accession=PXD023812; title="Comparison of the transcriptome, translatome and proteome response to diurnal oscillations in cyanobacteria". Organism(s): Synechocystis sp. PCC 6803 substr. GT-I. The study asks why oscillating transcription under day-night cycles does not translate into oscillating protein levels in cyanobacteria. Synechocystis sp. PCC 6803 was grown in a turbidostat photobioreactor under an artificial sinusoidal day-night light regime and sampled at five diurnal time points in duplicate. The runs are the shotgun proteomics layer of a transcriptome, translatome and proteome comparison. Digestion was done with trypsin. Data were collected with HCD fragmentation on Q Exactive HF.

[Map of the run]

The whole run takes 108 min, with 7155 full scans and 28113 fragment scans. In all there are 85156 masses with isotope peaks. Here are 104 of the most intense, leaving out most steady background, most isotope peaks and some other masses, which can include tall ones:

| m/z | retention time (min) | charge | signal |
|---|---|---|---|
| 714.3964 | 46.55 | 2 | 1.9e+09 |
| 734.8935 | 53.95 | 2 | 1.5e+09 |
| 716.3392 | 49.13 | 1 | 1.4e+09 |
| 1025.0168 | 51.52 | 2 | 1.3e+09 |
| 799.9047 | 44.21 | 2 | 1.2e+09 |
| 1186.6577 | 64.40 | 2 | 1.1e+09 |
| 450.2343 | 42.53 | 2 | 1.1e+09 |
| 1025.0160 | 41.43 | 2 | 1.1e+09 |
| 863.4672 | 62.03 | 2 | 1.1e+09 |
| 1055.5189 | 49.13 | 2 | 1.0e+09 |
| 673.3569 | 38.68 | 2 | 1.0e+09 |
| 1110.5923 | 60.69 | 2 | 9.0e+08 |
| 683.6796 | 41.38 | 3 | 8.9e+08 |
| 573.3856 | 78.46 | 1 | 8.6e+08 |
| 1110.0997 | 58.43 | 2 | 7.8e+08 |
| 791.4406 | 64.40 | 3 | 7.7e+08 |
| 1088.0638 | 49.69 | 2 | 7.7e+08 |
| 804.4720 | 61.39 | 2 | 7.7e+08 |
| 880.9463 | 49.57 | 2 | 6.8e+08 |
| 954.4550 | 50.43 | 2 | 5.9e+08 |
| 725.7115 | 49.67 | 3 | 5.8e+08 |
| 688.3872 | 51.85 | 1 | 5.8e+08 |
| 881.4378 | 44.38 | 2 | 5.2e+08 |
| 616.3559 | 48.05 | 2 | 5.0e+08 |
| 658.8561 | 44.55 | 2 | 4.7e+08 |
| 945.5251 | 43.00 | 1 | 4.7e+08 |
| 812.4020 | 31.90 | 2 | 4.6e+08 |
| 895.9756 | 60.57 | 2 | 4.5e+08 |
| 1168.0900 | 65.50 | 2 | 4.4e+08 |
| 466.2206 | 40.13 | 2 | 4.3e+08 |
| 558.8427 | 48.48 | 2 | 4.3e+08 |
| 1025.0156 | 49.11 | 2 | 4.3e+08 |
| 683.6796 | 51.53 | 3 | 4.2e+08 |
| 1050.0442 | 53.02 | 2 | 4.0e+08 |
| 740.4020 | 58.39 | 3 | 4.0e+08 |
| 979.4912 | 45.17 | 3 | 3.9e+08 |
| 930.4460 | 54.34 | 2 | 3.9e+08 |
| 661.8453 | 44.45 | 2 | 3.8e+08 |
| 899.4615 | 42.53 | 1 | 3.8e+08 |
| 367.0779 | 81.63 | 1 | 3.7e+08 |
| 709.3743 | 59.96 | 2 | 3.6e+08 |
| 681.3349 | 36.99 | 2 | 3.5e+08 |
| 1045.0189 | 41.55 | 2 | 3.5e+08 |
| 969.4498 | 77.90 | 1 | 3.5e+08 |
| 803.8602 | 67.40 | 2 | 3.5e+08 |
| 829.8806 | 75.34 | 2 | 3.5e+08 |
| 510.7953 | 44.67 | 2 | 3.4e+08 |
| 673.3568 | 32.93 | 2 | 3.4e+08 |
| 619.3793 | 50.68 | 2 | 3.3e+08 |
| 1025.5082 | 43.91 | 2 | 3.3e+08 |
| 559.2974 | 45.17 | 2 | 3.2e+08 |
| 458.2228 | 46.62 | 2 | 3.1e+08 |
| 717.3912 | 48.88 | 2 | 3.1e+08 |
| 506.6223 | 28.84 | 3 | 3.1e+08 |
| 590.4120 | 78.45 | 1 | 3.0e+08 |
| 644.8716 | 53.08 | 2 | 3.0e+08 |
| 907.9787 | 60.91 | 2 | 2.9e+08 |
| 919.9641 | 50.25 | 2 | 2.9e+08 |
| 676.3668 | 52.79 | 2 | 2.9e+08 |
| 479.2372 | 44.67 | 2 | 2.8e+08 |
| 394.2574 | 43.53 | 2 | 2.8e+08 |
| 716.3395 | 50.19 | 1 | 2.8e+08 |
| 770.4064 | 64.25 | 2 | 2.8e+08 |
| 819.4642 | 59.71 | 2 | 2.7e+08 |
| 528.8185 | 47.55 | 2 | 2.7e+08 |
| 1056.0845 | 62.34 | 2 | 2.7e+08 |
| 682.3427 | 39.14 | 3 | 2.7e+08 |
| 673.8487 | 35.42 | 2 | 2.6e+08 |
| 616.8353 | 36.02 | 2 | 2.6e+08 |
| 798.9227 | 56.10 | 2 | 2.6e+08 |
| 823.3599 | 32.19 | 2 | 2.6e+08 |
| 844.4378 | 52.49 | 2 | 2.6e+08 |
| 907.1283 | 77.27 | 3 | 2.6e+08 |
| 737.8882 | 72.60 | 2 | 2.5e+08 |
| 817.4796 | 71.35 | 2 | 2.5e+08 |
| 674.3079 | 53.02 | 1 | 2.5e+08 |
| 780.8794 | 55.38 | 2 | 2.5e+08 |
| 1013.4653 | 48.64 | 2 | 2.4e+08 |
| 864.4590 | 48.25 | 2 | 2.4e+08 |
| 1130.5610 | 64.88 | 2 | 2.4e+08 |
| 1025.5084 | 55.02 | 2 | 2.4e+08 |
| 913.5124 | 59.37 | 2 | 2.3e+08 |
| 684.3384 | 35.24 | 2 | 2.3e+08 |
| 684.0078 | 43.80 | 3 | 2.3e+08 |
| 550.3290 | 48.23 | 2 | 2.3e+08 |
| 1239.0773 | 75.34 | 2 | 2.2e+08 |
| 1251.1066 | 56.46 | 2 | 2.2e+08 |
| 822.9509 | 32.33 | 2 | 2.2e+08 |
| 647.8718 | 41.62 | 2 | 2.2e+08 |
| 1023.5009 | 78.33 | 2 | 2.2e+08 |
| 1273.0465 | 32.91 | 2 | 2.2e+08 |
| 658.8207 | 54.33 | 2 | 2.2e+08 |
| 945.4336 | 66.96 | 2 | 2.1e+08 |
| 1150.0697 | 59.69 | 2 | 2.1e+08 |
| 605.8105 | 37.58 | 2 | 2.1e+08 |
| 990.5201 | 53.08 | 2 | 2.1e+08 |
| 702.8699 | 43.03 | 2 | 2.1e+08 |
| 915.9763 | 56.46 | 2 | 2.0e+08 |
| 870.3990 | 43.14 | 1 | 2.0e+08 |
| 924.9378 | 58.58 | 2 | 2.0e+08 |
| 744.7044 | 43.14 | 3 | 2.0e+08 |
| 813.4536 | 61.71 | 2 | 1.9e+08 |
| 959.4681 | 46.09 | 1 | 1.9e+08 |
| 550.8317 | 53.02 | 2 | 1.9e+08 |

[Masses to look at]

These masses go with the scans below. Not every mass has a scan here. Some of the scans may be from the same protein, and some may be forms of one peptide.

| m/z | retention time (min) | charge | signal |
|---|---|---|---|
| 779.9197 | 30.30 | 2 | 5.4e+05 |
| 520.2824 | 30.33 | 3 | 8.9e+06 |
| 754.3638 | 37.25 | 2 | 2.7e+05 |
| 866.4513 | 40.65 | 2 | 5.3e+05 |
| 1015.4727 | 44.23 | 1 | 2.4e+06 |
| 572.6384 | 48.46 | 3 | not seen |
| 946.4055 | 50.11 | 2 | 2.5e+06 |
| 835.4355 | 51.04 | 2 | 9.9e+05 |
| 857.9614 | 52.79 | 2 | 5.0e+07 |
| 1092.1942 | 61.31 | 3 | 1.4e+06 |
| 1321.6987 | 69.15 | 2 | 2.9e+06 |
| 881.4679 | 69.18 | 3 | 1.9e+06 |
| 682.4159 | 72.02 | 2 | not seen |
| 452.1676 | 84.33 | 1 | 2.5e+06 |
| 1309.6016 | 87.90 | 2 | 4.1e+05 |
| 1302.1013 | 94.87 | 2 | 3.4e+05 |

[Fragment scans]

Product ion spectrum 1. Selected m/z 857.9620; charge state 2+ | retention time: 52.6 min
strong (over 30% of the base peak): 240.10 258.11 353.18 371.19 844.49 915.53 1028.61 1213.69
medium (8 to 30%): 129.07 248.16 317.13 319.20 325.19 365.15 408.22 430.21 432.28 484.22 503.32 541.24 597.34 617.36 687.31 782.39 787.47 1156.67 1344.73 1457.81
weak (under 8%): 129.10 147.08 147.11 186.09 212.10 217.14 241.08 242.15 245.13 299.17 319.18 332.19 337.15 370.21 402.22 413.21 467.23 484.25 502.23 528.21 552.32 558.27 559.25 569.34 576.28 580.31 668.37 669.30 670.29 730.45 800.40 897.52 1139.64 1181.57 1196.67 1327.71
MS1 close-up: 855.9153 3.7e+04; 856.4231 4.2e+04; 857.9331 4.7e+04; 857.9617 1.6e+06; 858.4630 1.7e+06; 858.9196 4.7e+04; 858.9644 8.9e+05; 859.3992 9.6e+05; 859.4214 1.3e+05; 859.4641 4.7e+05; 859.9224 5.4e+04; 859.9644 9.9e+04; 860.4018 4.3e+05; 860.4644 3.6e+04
Suggested sequence: EQLMGQIAGGINALATK (99%)
From: Large ribosomal subunit protein uL10 (rplJ, P23350)
Marked peaks: 147.11 -> y1, 248.16 -> y2, 319.20 -> y3, 432.28 -> y4, 503.32 -> y5, 617.36 -> y6, 730.45 -> y7, 787.47 -> y8, 844.49 -> y9, 915.53 -> y10, 1028.61 -> y11, 1156.67 -> y12, 1213.69 -> y13, 1344.73 -> y14, 1457.81 -> y15, 258.11 -> b2, 371.19 -> b3, 502.23 -> b4, 559.25 -> b5, 687.31 -> b6, 800.40 -> b7, 129.10 -> y1-H2O, 897.52 -> y10-H2O, 1139.64 -> y12-NH3, 1196.67 -> y13-NH3, 1327.71 -> y14-NH3, 240.10 -> b2-H2O, 241.08 -> b2-NH3, 353.18 -> b3-H2O, 484.22 -> b4-H2O, 541.24 -> b5-H2O, 669.30 -> b6-H2O, 670.29 -> b6-NH3, 782.39 -> b7-H2O, 129.07 -> int AG, 186.09 -> int GQ, 217.14 -> int LM-CO, 242.15 -> int QL, 245.13 -> int LM, 299.17 -> int GQI, 317.13 -> int MGQ, 370.21 -> int GQIA, 430.21 -> int QLMG

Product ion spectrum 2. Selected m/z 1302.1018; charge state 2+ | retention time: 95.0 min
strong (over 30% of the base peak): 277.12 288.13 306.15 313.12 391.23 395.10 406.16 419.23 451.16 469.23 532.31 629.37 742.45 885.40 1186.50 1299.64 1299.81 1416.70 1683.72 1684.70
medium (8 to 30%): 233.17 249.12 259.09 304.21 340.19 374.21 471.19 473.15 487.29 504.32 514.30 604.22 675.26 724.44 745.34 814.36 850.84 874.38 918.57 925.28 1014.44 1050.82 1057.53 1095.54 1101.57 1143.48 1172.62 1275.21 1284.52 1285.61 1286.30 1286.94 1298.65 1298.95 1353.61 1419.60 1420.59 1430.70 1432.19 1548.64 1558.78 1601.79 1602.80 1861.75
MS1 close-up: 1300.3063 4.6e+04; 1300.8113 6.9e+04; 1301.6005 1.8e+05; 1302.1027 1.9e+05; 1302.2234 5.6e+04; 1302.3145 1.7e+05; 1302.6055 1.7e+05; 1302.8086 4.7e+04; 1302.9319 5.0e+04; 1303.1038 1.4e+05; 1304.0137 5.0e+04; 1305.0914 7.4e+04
Suggested sequence: GTFILPLPEDFDAPLEEFEEYM with an M+1 precursor (90%)
From: Ssl2138 protein (ssl2138, P74244)
Marked peaks: 313.12 -> y2, 1186.50 -> y9, 306.15 -> b3, 419.23 -> b4, 532.31 -> b5, 629.37 -> b6, 742.45 -> b7, 1416.70 -> b13, 288.13 -> b3-H2O, 514.30 -> b5-H2O, 724.44 -> b7-H2O, 391.23 -> a4, 504.32 -> a5, 340.19 -> int LPE, 406.16 -> int EEF, 469.23 -> int PLEE, 604.22 -> int PEDFD, 675.26 -> int PEDFDA, 745.34 -> int PLEEFE

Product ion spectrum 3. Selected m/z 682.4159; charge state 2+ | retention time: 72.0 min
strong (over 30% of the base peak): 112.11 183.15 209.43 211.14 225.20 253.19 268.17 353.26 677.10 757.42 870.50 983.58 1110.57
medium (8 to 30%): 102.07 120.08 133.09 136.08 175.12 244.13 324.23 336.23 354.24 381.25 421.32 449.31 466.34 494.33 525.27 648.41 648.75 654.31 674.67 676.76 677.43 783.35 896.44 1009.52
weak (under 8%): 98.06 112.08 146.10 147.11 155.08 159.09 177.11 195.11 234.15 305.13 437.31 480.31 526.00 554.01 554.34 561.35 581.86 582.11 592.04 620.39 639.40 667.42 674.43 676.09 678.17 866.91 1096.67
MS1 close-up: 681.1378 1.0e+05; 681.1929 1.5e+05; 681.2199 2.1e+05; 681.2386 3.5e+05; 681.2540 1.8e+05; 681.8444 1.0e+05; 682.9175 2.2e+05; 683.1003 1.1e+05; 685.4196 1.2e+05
Suggested sequence: LGPLILPWWIR (99%)
From: Slr2060 protein (slr2060, P73812)
Marked peaks: 175.12 -> y1, 757.42 -> y5, 870.50 -> y6, 983.58 -> y7, 1096.67 -> y8, 268.17 -> b3, 381.25 -> b4, 494.33 -> b5, 353.26 -> a4, 466.34 -> a5, 324.23 -> int PLI, 437.31 -> int PLIL, 159.09 -> imm(W)

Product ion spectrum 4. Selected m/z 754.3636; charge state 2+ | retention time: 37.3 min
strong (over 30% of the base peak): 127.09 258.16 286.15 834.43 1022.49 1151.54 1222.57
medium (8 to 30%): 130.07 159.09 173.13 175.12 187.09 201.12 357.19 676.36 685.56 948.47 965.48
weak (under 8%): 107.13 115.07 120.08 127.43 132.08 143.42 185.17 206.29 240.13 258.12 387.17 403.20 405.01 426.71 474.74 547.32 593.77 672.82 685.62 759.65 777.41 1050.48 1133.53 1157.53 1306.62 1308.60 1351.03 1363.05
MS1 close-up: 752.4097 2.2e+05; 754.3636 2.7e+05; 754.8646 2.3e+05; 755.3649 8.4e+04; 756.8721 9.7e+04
Suggested sequence: VWAEGMGTETGTIR (99%)
From: Sll1135 protein (sll1135, P73476)
Marked peaks: 175.12 -> y1, 547.32 -> y5, 676.36 -> y6, 777.41 -> y7, 834.43 -> y8, 965.48 -> y9, 1022.49 -> y10, 1151.54 -> y11, 1222.57 -> y12, 286.15 -> b2, 357.19 -> b3, 1133.53 -> y11-H2O, 258.16 -> a2, 258.12 -> int WA, 387.17 -> int WAE, 159.09 -> imm(W)

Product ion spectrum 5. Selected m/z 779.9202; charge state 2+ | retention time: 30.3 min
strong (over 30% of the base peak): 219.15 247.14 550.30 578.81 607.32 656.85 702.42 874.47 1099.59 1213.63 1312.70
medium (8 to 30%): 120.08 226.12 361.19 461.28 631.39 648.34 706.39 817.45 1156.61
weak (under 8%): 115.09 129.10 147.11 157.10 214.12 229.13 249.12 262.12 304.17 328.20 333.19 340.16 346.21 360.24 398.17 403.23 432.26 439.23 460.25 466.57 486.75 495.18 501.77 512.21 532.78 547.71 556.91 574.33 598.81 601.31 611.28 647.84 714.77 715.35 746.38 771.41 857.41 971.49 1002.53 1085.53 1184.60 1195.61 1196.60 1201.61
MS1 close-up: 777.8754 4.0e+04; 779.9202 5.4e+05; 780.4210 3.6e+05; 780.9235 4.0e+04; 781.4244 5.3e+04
Suggested sequence: FVVGGPQGDAGLTGRK (99%)
From: S-adenosylmethionine synthase (metK, P72871)
Marked peaks: 147.11 -> y1, 360.24 -> y3, 461.28 -> y4, 631.39 -> y6, 702.42 -> y7, 817.45 -> y8, 874.47 -> y9, 1002.53 -> y10, 501.77 -> y10++, 1099.59 -> y11, 550.30 -> y11++, 1156.61 -> y12, 578.81 -> y12++, 1213.63 -> y13, 607.32 -> y13++, 1312.70 -> y14, 656.85 -> y14++, 706.39 -> y15++, 247.14 -> b2, 346.21 -> b3, 403.23 -> b4, 460.25 -> b5, 857.41 -> b9, 129.10 -> y1-H2O, 1195.61 -> y13-H2O, 1196.60 -> y13-NH3, 598.81 -> y13-NH3++, 647.84 -> y14-H2O++, 648.34 -> y14-NH3++, 328.20 -> b3-H2O, 219.15 -> a2, 432.26 -> a5, 771.41 -> parent-NH3++, 157.10 -> int VG, 214.12 -> int VGG, 226.12 -> int PQ, 340.16 -> int GGPQ, 398.17 -> int PQGD, 120.08 -> imm(F)

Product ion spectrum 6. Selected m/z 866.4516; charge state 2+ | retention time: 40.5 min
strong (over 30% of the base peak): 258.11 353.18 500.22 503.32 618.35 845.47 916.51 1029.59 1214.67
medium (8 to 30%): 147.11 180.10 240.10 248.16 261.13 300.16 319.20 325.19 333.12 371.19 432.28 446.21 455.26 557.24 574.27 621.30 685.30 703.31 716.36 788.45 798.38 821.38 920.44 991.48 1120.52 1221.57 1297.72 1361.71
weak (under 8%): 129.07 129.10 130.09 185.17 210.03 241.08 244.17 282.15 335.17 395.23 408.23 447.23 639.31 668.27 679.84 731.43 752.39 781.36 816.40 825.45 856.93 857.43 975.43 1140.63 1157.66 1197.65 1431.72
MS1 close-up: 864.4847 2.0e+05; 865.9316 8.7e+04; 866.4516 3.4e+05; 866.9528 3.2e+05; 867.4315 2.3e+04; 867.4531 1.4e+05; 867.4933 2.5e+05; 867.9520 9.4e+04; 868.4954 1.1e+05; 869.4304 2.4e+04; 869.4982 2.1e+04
Against scan 1, the neutral mass is about 16.98 Da heavier. Recurring here: scan 1's b2, b3, y1, y2, y3, y4 and y5. Moved by the same mass: scan 1's y14 to 1361.71.
Suggested sequence: EQLM[+15.9949]GQIAGGIN[+0.9840]ALATK (99%)
From: Large ribosomal subunit protein uL10 (rplJ, P23350)
Marked peaks: 147.11 -> y1, 248.16 -> y2, 319.20 -> y3, 432.28 -> y4, 503.32 -> y5, 618.35 -> y6, 731.43 -> y7, 788.45 -> y8, 845.47 -> y9, 916.51 -> y10, 1029.59 -> y11, 1157.66 -> y12, 1214.67 -> y13, 1361.71 -> y14, 258.11 -> b2, 371.19 -> b3, 703.31 -> b6, 816.40 -> b7, 129.10 -> y1-H2O, 130.09 -> y1-NH3, 1140.63 -> y12-NH3, 1197.65 -> y13-NH3, 1297.72 -> y14-CH4SO, 240.10 -> b2-H2O, 241.08 -> b2-NH3, 353.18 -> b3-H2O, 500.22 -> b4-H2O, 557.24 -> b5-H2O, 639.31 -> b6-CH4SO, 685.30 -> b6-H2O, 752.39 -> b7-CH4SO, 798.38 -> b7-H2O, 129.07 -> int AG, 261.13 -> int LM[+15.9949], 300.16 -> int IN[+0.9840]A, 333.12 -> int M[+15.9949]GQ, 446.21 -> int QLM[+15.9949]G

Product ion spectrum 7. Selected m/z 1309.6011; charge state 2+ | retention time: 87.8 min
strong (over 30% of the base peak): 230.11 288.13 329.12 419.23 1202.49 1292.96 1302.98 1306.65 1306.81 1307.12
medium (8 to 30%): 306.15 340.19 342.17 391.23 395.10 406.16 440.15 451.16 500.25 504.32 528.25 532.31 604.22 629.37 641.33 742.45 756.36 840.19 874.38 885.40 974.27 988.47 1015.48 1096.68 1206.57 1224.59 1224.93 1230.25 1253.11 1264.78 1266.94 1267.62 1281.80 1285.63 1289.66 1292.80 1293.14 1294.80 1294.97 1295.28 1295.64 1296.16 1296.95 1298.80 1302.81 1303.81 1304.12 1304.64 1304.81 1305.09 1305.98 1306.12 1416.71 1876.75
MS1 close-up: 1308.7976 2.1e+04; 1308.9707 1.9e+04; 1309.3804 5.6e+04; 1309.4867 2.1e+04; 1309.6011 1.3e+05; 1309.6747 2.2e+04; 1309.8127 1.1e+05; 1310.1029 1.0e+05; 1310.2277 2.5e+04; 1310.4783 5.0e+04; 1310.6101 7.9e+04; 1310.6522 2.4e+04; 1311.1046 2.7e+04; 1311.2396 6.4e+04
Suggested sequence: GTFILPLPEDFDAPLEEFEEYM[+15.9949] (90%)
From: Ssl2138 protein (ssl2138, P74244)
Marked peaks: 329.12 -> y2, 1202.49 -> y9, 1876.75 -> y15, 306.15 -> b3, 419.23 -> b4, 532.31 -> b5, 629.37 -> b6, 742.45 -> b7, 1416.71 -> b13, 440.15 -> y3-H2O, 288.13 -> b3-H2O, 391.23 -> a4, 504.32 -> a5, 340.19 -> int LPE, 406.16 -> int EEF, 604.22 -> int PEDFD

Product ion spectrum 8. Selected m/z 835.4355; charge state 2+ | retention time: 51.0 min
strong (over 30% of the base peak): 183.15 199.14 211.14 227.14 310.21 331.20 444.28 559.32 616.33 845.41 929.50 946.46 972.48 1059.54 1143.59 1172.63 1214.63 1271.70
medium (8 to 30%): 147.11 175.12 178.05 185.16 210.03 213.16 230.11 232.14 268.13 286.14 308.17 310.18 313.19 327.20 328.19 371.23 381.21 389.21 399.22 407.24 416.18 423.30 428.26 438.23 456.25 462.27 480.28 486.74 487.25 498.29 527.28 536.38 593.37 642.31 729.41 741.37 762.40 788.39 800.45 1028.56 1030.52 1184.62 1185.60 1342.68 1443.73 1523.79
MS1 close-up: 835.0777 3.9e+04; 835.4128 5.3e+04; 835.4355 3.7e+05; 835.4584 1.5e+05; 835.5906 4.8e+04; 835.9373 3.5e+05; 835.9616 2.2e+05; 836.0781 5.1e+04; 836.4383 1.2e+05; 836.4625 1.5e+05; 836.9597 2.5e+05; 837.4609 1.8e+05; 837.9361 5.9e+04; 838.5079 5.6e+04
Suggested sequence: [+26.0157]-SLTQADVEAIGDLPSK (80%)
From: Large ribosomal subunit protein uL10 (rplJ, P23350), if the peptide is right
Marked peaks: 147.11 -> y1, 331.20 -> y3, 444.28 -> y4, 616.33 -> y6, 729.41 -> y7, 800.45 -> y8, 929.50 -> y9, 1028.56 -> y10, 1143.59 -> y11, 1214.63 -> y12, 1342.68 -> y13, 1443.73 -> y14, 227.14 -> b2, 328.19 -> b3, 456.25 -> b4, 527.28 -> b5, 642.31 -> b6, 313.19 -> y3-H2O, 310.18 -> b3-H2O, 438.23 -> b4-H2O, 199.14 -> a2, 183.15 -> int LP-CO, 211.14 -> int LP, 230.11 -> int TQ, 286.14 -> int ADV, 399.22 -> int IGDL, 416.18 -> int TQAD

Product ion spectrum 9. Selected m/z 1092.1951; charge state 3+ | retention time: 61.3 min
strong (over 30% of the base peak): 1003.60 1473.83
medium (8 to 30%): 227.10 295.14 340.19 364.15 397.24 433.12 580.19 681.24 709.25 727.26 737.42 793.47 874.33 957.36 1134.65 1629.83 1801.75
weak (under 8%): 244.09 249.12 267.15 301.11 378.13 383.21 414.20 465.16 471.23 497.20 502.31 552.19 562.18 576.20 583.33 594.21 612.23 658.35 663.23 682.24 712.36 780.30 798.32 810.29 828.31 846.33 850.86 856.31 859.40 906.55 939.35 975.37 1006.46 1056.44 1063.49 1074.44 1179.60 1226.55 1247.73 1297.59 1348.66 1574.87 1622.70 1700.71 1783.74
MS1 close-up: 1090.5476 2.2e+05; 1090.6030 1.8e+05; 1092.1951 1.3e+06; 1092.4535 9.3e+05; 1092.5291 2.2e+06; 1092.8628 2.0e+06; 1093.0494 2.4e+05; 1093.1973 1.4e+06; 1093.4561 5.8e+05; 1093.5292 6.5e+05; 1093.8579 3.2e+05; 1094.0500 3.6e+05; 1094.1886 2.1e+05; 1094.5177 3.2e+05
Suggested sequence: IGAGDQGLM[+15.9949]FGYAC[+57.0215]NETPELMPLPISLAHR (99%)
From: S-adenosylmethionine synthase (metK, P72871)
Marked peaks: 383.21 -> y3, 583.33 -> y5, 793.47 -> y7, 397.24 -> y7++, 906.55 -> y8, 1003.60 -> y9, 502.31 -> y9++, 1134.65 -> y10, 1247.73 -> y11, 1473.83 -> y13, 737.42 -> y13++, 1574.87 -> y14, 414.20 -> b5, 712.36 -> b8, 859.40 -> b9, 1006.46 -> b10, 1063.49 -> b11, 1226.55 -> b12, 1297.59 -> b13, 1700.71 -> b16, 1801.75 -> b17, 1783.74 -> b17-H2O, 227.10 -> int PE, 244.09 -> int DQ, 301.11 -> int GDQ, 340.19 -> int PEL, 471.23 -> int PELM

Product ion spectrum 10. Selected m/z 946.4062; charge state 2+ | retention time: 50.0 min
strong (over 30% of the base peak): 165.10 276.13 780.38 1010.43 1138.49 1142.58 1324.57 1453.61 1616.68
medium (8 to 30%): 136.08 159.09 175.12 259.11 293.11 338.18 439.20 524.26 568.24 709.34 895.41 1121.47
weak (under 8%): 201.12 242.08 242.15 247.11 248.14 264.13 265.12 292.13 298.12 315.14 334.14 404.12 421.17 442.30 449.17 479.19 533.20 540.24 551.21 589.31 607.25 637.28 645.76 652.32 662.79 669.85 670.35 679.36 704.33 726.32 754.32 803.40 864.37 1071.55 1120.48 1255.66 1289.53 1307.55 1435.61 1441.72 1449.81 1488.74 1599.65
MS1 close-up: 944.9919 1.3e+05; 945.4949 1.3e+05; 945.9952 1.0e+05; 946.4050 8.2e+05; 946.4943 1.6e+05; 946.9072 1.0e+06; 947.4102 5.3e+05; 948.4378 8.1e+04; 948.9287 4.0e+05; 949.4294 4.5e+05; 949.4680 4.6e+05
Suggested sequence: FQYEWQDDAGQWYR (99%)
From: Sll0781 protein (sll0781, Q55953)
Marked peaks: 175.12 -> y1, 338.18 -> y2, 524.26 -> y3, 652.32 -> y4, 709.34 -> y5, 780.38 -> y6, 895.41 -> y7, 1010.43 -> y8, 1138.49 -> y9, 1324.57 -> y10, 662.79 -> y10++, 1453.61 -> y11, 1616.68 -> y12, 276.13 -> b2, 439.20 -> b3, 568.24 -> b4, 754.32 -> b5, 1120.48 -> y9-H2O, 1121.47 -> y9-NH3, 1307.55 -> y10-NH3, 1435.61 -> y11-H2O, 1599.65 -> y12-NH3, 259.11 -> b2-NH3, 551.21 -> b4-NH3, 864.37 -> b6-H2O, 248.14 -> a2, 540.24 -> a4, 726.32 -> a5, 264.13 -> int QY-CO, 265.12 -> int YE-CO, 292.13 -> int QY, 293.11 -> int YE, 315.14 -> int WQ, 421.17 -> int QYE, 479.19 -> int YEW, 607.25 -> int QYEW, 136.08 -> imm(Y), 159.09 -> imm(W)

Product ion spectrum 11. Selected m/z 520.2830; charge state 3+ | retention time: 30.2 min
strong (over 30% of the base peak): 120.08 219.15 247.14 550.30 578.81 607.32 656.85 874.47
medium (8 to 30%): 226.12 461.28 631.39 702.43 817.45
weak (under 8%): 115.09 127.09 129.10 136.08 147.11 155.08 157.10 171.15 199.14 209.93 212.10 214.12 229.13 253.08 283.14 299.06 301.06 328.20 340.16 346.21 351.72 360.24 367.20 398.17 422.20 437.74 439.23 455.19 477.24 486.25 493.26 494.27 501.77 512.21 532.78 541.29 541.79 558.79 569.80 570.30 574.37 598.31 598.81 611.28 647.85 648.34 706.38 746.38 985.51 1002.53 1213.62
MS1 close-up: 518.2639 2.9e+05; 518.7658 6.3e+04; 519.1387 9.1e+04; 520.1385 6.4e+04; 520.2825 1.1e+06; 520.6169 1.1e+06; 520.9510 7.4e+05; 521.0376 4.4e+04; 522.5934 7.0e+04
The same neutral mass as scan 5, at another charge and at about the same time. The peaks in common include that scan's y10, y10++, y11++, y12++, y13, y13++, y14++ and y15++.
Suggested sequence: FVVGGPQGDAGLTGRK (99%)
From: S-adenosylmethionine synthase (metK, P72871)
Marked peaks: 147.11 -> y1, 360.24 -> y3, 461.28 -> y4, 574.37 -> y5, 631.39 -> y6, 702.43 -> y7, 351.72 -> y7++, 817.45 -> y8, 874.47 -> y9, 437.74 -> y9++, 1002.53 -> y10, 501.77 -> y10++, 550.30 -> y11++, 578.81 -> y12++, 1213.62 -> y13, 607.32 -> y13++, 656.85 -> y14++, 706.38 -> y15++, 247.14 -> b2, 346.21 -> b3, 129.10 -> y1-H2O, 985.51 -> y10-NH3, 493.26 -> y10-NH3++, 541.29 -> y11-H2O++, 569.80 -> y12-H2O++, 570.30 -> y12-NH3++, 598.31 -> y13-H2O++, 598.81 -> y13-NH3++, 647.85 -> y14-H2O++, 648.34 -> y14-NH3++, 328.20 -> b3-H2O, 219.15 -> a2, 127.09 -> int GP-CO, 155.08 -> int GP, 157.10 -> int VG, 171.15 -> int VV-CO, 199.14 -> int VV, 212.10 -> int GGP, 214.12 -> int VGG, 226.12 -> int PQ, 283.14 -> int GPQ, 340.16 -> int GGPQ, 398.17 -> int PQGD, 120.08 -> imm(F), 541.79 -> y11-H2O++ isotope

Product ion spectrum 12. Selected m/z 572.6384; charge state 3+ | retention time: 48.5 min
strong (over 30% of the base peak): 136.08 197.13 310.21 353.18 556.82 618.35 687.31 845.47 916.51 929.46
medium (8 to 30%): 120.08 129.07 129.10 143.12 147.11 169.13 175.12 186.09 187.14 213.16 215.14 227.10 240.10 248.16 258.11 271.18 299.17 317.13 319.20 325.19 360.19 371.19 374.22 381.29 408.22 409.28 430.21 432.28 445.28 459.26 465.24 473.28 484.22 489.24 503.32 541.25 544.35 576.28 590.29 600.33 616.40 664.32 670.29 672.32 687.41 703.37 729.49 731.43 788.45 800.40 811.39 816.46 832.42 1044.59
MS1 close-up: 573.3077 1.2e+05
Against scan 1, this peptide measures about 0.98 Da heavier. Shared peaks include scan 1's b3, b6, b7, y1, y2, y3, y4 and y5. Shifted by that mass: that scan's y6 to 618.35, y7 to 731.43, y8 to 788.45, y9 to 845.47, y10 to 916.51.
Suggested sequence: EQLMGQIAGGIN[+0.9840]ALATK (99%)
From: Large ribosomal subunit protein uL10 (rplJ, P23350)
Marked peaks: 147.11 -> y1, 248.16 -> y2, 319.20 -> y3, 432.28 -> y4, 503.32 -> y5, 618.35 -> y6, 731.43 -> y7, 788.45 -> y8, 845.47 -> y9, 916.51 -> y10, 258.11 -> b2, 371.19 -> b3, 687.31 -> b6, 800.40 -> b7, 129.10 -> y1-H2O, 600.33 -> y6-H2O, 240.10 -> b2-H2O, 353.18 -> b3-H2O, 484.22 -> b4-H2O, 541.25 -> b5-H2O, 670.29 -> b6-NH3, 129.07 -> int AG, 186.09 -> int GQ, 299.17 -> int GQI, 317.13 -> int MGQ, 430.21 -> int QLMG

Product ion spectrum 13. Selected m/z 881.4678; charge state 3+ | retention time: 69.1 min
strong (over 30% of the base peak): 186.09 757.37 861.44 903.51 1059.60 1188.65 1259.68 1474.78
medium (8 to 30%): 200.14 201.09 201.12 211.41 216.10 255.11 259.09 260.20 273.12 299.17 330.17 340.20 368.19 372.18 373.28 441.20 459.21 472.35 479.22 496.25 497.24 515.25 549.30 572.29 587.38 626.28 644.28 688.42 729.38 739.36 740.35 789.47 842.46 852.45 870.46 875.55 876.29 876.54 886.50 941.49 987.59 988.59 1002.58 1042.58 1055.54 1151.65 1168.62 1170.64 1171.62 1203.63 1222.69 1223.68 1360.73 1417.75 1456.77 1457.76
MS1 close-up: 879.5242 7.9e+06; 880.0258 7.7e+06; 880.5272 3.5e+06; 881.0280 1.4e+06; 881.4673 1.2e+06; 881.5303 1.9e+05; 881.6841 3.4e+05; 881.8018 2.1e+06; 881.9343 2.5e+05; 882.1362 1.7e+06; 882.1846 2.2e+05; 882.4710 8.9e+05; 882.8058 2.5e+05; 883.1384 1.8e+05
Suggested sequence: GQSLEEILANLGGTAEGVNTTDVLIK (99%)
From: Glycerol-3-phosphate dehydrogenase [NAD(P)+] (gpsA, P73033)
Marked peaks: 260.20 -> y2, 373.28 -> y3, 472.35 -> y4, 587.38 -> y5, 688.42 -> y6, 789.47 -> y7, 903.51 -> y8, 1002.58 -> y9, 1059.60 -> y10, 1188.65 -> y11, 1259.68 -> y12, 1360.73 -> y13, 1417.75 -> y14, 1474.78 -> y15, 186.09 -> b2, 273.12 -> b3, 515.25 -> b5, 644.28 -> b6, 757.37 -> b7, 870.46 -> b8, 941.49 -> b9, 1055.54 -> b10, 1168.62 -> b11, 1042.58 -> y10-NH3, 1170.64 -> y11-H2O, 1171.62 -> y11-NH3, 1456.77 -> y15-H2O, 1457.76 -> y15-NH3, 729.38 -> y15-NH3++, 842.46 -> y17-H2O++, 255.11 -> b3-H2O, 368.19 -> b4-H2O, 497.24 -> b5-H2O, 626.28 -> b6-H2O, 739.36 -> b7-H2O, 740.35 -> b7-NH3, 852.45 -> b8-H2O, 201.09 -> int AE, 201.12 -> int SL, 216.10 -> int QS, 259.09 -> int EE, 299.17 -> int LAN, 330.17 -> int SLE, 372.18 -> int LEE, 459.21 -> int SLEE

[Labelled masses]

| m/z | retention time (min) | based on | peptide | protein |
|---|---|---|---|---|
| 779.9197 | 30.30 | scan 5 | FVVGGPQGDAGLTGRK | metK |
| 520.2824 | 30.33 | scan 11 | FVVGGPQGDAGLTGRK | metK |
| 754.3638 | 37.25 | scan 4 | VWAEGMGTETGTIR | Sll1135 protein (P73476) |
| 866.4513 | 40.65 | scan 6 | EQLM[+15.9949]GQIAGGIN[+0.9840]ALATK | rplJ |
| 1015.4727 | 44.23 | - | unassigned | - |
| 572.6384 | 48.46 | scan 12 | EQLMGQIAGGIN[+0.9840]ALATK | rplJ |
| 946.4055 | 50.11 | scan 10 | FQYEWQDDAGQWYR | Sll0781 protein (Q55953) |
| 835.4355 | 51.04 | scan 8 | [+26.0157]-SLTQADVEAIGDLPSK (uncertain) | rplJ, if the peptide is right |
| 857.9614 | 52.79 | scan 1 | EQLMGQIAGGINALATK | rplJ |
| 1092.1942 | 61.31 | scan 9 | IGAGDQGLM[+15.9949]FGYAC[+57.0215]NETPELMPLPISLAHR | metK |
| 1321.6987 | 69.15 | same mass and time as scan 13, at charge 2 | GQSLEEILANLGGTAEGVNTTDVLIK | gpsA |
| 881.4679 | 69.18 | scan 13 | GQSLEEILANLGGTAEGVNTTDVLIK | gpsA |
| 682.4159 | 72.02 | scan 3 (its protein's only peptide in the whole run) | LGPLILPWWIR | Slr2060 protein (P73812) (rests on one peptide) |
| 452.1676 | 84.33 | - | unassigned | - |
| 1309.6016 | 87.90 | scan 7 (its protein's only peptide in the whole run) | GTFILPLPEDFDAPLEEFEEYM[+15.9949] | Ssl2138 protein (P74244) (rests on one peptide) |
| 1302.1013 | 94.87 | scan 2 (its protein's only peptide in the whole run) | GTFILPLPEDFDAPLEEFEEYM with an M+1 precursor | Ssl2138 protein (P74244) (rests on one peptide) |

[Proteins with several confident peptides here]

- Scans 5, 9 and 11: 2 peptides of S-adenosylmethionine synthase (metK, P72871). These scans cover residues 132-161 and 258-273 of its 426 residues.